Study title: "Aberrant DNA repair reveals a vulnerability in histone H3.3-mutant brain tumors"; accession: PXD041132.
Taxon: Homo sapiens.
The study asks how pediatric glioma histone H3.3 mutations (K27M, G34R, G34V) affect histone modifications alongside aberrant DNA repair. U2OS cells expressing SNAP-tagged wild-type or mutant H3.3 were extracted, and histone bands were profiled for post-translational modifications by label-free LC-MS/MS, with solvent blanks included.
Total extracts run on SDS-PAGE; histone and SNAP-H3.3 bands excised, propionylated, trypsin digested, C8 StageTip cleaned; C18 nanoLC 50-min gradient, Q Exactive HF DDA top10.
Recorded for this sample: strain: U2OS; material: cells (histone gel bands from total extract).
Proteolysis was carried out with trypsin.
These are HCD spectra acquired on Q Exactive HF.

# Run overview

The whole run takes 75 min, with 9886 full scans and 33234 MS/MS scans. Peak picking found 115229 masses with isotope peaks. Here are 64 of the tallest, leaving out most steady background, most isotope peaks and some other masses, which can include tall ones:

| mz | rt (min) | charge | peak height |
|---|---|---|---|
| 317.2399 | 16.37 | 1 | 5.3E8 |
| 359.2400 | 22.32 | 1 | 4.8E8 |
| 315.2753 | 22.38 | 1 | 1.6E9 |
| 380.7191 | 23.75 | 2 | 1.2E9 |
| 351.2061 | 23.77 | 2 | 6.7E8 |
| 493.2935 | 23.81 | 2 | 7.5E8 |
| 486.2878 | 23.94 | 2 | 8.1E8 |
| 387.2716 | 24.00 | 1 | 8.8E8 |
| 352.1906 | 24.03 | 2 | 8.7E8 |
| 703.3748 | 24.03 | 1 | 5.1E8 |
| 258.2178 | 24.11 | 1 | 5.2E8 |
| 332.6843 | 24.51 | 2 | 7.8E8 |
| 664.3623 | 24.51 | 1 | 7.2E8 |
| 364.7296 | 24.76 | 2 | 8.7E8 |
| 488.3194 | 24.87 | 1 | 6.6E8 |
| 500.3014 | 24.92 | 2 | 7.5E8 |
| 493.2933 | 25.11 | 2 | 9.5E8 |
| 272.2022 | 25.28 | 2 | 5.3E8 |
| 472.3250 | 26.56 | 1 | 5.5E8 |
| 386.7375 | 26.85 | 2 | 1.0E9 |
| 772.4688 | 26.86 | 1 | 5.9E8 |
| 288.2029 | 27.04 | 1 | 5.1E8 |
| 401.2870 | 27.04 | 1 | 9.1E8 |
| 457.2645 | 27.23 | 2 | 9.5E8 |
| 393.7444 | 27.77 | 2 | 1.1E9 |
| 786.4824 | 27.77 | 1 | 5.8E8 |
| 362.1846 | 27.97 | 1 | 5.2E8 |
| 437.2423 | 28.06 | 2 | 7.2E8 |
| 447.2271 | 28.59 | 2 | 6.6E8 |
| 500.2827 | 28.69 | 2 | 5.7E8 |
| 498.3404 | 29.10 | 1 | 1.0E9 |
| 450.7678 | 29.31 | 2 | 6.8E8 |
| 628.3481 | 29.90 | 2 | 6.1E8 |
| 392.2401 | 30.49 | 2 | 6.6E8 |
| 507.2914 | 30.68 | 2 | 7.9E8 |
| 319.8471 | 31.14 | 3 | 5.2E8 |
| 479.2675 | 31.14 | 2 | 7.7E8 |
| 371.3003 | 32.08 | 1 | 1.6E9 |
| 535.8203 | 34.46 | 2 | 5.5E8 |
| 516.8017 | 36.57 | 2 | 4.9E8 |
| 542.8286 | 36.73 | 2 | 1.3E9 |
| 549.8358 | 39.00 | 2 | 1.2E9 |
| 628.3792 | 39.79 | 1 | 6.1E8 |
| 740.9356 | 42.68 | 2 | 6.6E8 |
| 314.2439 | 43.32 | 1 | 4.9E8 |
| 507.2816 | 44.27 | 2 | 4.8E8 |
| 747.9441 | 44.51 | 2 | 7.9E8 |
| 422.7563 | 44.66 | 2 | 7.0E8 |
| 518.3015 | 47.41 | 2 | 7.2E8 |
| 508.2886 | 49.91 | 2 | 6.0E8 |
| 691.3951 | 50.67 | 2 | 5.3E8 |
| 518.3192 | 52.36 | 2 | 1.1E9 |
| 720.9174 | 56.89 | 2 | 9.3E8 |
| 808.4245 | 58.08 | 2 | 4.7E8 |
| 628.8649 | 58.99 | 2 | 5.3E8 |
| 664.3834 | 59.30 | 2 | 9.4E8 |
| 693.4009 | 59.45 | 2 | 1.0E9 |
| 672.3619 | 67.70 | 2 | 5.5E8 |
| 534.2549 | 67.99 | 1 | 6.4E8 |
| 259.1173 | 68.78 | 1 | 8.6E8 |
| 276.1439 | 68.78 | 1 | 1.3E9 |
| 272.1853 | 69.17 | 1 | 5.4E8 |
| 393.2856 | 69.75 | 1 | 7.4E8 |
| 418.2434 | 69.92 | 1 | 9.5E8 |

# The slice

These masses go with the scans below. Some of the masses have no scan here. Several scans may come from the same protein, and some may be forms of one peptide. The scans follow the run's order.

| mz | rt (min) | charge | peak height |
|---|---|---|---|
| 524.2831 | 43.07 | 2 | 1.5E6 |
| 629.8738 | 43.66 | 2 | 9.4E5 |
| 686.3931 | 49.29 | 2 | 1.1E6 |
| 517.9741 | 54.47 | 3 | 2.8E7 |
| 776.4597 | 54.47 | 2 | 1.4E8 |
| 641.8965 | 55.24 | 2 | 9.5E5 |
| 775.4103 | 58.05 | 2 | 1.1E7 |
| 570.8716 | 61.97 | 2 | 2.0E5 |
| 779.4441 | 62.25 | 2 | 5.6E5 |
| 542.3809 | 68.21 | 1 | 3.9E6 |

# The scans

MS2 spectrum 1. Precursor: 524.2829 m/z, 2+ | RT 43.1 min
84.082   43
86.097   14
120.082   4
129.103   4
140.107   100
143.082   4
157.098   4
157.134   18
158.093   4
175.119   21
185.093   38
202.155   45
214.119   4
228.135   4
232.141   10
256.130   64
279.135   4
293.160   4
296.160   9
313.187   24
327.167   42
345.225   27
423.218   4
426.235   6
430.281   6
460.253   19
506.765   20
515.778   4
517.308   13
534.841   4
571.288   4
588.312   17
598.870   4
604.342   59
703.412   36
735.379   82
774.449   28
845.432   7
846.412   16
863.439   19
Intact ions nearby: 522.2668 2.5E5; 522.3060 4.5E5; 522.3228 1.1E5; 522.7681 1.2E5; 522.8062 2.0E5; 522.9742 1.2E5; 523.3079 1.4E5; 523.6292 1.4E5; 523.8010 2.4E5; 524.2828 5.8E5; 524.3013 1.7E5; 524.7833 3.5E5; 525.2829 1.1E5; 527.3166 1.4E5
Rank 1: K(+56.03)QFQDLGR
ID confidence: probable
Assignments: 86.097 (immonium L/I), 120.082 (immonium F), 157.134 (a1), 158.093 (y1-NH3), 175.119 (y1), 232.141 (y2), 296.160 (b2-NH3), 313.187 (b2), 345.225 (y3), 423.218 (y7-H2O++), 460.253 (b3), 571.288 (b4-NH3), 588.312 (b4), 735.379 (y6), 845.432 (y7-H2O), 846.412 (y7-NH3), 863.439 (y7)

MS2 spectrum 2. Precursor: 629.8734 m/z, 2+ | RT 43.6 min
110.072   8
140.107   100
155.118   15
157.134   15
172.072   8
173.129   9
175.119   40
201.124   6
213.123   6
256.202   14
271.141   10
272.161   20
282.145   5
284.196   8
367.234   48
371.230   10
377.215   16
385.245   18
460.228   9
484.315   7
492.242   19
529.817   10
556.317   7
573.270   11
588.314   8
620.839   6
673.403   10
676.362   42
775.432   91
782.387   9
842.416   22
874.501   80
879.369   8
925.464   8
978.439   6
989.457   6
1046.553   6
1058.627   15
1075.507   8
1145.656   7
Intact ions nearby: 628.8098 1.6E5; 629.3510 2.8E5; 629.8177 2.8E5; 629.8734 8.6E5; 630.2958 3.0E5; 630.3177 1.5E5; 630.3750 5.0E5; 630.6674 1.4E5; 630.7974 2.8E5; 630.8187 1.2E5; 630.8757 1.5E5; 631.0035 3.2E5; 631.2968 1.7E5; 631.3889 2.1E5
Rank 1: LSK(+56.03)VVK(+56.03)DTTR
ID confidence: probable
Assignments: 173.129 (a2), 175.119 (y1), 201.124 (b2), 256.202 (K(+56.03)V-CO internal), 272.161 (SK(+56.03) internal), 284.196 (K(+56.03)V internal), 367.234 (b3-H2O), 371.230 (SK(+56.03)V internal), 377.215 (y3), 385.245 (b3), 484.315 (b4), 492.242 (y4), 529.817 (y8++), 676.362 (y5), 775.432 (y6), 874.501 (y7), 1058.627 (y8), 1145.656 (y9)

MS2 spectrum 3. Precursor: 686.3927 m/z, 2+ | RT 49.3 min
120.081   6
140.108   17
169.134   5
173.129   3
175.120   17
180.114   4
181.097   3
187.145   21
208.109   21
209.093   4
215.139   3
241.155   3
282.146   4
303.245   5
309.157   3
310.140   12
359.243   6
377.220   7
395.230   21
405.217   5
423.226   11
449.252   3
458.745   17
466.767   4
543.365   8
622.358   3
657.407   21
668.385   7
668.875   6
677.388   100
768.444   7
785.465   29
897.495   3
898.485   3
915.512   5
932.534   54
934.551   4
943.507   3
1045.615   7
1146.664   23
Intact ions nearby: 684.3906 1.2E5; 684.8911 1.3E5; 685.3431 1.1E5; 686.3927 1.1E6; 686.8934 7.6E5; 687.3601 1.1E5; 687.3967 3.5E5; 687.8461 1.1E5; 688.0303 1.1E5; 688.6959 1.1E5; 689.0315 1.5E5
Rank 1: QPTIFQNK(+56.03)K(+56.03)R
ID confidence: probable
Assignments: 120.081 (immonium F), 175.120 (y1), 187.145 (TI-CO internal), 208.109 (b2-H2O), 209.093 (b2-NH3), 215.139 (TI internal), 309.157 (b3-H2O), 310.140 (b3-NH3), 359.243 (y2), 423.226 (b4-NH3), 466.767 (y6++), 543.365 (y3), 622.358 (y9++), 657.407 (y4), 677.388 (parent-H2O++), 768.444 (y5-NH3), 785.465 (y5), 915.512 (y6-NH3), 932.534 (y6), 1045.615 (y7), 1146.664 (y8)

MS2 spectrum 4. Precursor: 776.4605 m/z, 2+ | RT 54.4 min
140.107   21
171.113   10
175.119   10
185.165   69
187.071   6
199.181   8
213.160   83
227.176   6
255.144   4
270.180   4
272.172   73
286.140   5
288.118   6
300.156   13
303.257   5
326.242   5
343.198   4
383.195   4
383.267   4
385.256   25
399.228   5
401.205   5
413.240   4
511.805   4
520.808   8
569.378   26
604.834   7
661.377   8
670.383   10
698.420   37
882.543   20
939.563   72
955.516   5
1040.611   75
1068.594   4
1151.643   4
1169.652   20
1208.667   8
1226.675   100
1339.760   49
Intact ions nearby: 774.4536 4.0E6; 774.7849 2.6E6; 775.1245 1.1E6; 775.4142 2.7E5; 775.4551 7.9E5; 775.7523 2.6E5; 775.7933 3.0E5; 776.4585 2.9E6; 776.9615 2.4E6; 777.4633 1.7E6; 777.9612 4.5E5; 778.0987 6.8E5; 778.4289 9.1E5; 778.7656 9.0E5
Rank 1: VLLGETGK(+56.03)EK(+56.03)LPR
ID confidence: probable
Assignments: 171.113 (LG internal), 175.119 (y1), 185.165 (a2), 187.071 (GE internal), 199.181 (LL-CO internal), 213.160 (b2), 227.176 (LL internal), 255.144 (y2-NH3), 272.172 (y2), 288.118 (GET internal), 300.156 (LGE internal), 326.242 (b3), 343.198 (TGK(+56.03) internal), 383.267 (b4), 385.256 (y3), 401.205 (LGET internal), 413.240 (LLGE internal), 511.805 (y8-H2O++), 520.808 (y8++), 569.378 (y4), 604.834 (y10-H2O++), 661.377 (y11-H2O++), 670.383 (b7), 698.420 (y5), 882.543 (y6), 939.563 (y7), 1040.611 (y8), 1151.643 (y9-H2O), 1169.652 (y9), 1208.667 (y10-H2O), 1226.675 (y10), 1339.760 (y11)

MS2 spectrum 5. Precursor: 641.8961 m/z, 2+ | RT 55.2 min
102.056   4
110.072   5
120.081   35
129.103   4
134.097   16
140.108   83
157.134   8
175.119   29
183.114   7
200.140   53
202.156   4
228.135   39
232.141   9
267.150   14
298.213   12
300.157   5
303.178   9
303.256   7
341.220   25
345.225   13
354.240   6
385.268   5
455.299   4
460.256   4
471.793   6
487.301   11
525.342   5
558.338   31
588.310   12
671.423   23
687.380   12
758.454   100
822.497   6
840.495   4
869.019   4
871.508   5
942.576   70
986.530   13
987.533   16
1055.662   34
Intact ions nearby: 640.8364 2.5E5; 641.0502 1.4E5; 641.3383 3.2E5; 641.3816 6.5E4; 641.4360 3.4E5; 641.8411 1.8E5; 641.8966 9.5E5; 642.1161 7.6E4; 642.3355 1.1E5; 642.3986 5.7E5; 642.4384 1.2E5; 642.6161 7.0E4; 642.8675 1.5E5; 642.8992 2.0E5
Rank 1: NLLK(+56.03)SIAK(+56.03)QR
ID confidence: probable
Assignments: 175.119 (y1), 200.140 (a2), 228.135 (b2), 298.213 (LK(+56.03) internal), 303.178 (y2), 341.220 (b3), 471.793 (y7++), 487.301 (y3), 525.342 (b4), 558.338 (y4), 671.423 (y5), 758.454 (y6), 942.576 (y7), 1055.662 (y8)

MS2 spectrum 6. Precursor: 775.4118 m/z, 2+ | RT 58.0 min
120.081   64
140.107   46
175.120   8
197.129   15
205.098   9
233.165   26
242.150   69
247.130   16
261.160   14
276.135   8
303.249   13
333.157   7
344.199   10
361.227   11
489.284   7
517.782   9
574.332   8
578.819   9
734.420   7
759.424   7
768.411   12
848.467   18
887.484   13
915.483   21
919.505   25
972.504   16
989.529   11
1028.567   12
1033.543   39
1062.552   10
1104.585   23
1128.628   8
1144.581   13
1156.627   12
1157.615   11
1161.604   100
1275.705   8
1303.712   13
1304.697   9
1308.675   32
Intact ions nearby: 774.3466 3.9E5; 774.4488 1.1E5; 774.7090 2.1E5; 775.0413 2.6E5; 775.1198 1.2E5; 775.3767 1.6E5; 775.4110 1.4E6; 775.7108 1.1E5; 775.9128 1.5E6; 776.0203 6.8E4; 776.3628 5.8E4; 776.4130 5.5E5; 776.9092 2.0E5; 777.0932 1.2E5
Rank 1: GALFGANANRK(+56.03)FLD
ID confidence: probable
Assignments: 120.081 (immonium F), 205.098 (FG internal), 233.165 (LF-CO internal), 242.150 (b3), 247.130 (y2), 261.160 (LF internal), 276.135 (FGA internal), 578.819 (b11++), 734.420 (y5), 848.467 (y6), 919.505 (y7), 972.504 (b10), 1033.543 (y8), 1104.585 (y9), 1128.628 (a11), 1144.581 (y10-NH3), 1156.627 (b11), 1161.604 (y10), 1308.675 (y11)

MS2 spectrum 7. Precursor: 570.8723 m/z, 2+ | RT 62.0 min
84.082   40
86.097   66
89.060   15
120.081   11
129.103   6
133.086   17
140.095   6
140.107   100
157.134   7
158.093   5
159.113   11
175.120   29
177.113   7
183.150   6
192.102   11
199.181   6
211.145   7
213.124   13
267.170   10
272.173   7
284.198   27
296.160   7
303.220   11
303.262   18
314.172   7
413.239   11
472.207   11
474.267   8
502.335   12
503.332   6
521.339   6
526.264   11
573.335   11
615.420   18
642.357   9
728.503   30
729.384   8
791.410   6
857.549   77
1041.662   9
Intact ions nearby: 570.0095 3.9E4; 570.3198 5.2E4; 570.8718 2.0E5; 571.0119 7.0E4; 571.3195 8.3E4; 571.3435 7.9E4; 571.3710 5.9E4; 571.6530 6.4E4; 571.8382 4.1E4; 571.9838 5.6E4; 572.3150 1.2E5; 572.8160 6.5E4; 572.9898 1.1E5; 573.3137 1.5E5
Rank 1: VK(+56.03)ELLTLIR
ID confidence: probable
Assignments: 86.097 (immonium L/I), 158.093 (y1-NH3), 175.120 (y1), 267.170 (b2-NH3), 284.198 (b2), 296.160 (K(+56.03)E-H2O internal), 314.172 (K(+56.03)E internal), 413.239 (b3), 502.335 (y4), 521.339 (y8++), 615.420 (y5), 728.503 (y6), 857.549 (y7), 1041.662 (y8)

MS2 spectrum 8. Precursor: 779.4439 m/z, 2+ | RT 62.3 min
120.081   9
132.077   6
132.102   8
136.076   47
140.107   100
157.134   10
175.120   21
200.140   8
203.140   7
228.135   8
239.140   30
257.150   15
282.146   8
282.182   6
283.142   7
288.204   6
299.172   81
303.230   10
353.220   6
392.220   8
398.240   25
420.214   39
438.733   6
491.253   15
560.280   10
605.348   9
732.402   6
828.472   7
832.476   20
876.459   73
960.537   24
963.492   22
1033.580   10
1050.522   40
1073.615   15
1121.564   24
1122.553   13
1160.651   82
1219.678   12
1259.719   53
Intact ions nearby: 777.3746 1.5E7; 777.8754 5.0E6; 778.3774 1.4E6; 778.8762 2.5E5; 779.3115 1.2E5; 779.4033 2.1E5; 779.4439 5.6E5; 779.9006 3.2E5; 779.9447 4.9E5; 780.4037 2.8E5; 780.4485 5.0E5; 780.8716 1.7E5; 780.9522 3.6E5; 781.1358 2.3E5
Rank 1: NK(+56.03)VSLQNLSMVLR
ID confidence: probable
Assignments: 175.120 (y1), 282.146 (b2-NH3), 288.204 (y2), 299.172 (b2), 398.240 (b3), 605.348 (y5), 832.476 (y7), 960.537 (y8), 1073.615 (y9), 1160.651 (y10), 1259.719 (y11)

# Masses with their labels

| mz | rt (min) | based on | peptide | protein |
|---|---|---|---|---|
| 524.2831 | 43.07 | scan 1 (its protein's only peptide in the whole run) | K(+56.03)QFQDLGR | DDX23 (rests on one peptide) |
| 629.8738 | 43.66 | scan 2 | LSK(+56.03)VVK(+56.03)DTTR | ATP6V1E1 |
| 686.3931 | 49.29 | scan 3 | QPTIFQNK(+56.03)K(+56.03)R | RPS11 |
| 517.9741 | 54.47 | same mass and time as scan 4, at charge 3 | VLLGETGK(+56.03)EK(+56.03)LPR | RPS11 |
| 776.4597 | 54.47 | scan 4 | VLLGETGK(+56.03)EK(+56.03)LPR | RPS11 |
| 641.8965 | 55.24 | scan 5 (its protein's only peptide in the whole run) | NLLK(+56.03)SIAK(+56.03)QR | IFT20 (rests on one peptide) |
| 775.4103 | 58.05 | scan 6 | GALFGANANRK(+56.03)FLD | ATP6V1E1 |
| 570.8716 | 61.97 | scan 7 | VK(+56.03)ELLTLIR | ACOX1 |
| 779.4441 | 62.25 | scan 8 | NK(+56.03)VSLQNLSMVLR | TTC5 |
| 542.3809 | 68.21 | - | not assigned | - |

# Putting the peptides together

- Scans 2 and 6: 2 peptides of V-type proton ATPase subunit E 1 (ATP6V1E1, P36543). These scans cover residues 102-111 and 213-226 of its 226 residues.
- Scans 3 and 4: 2 peptides of Small ribosomal subunit protein uS17 (RPS11, P62280). These scans cover residues 13-35 of its 158 residues.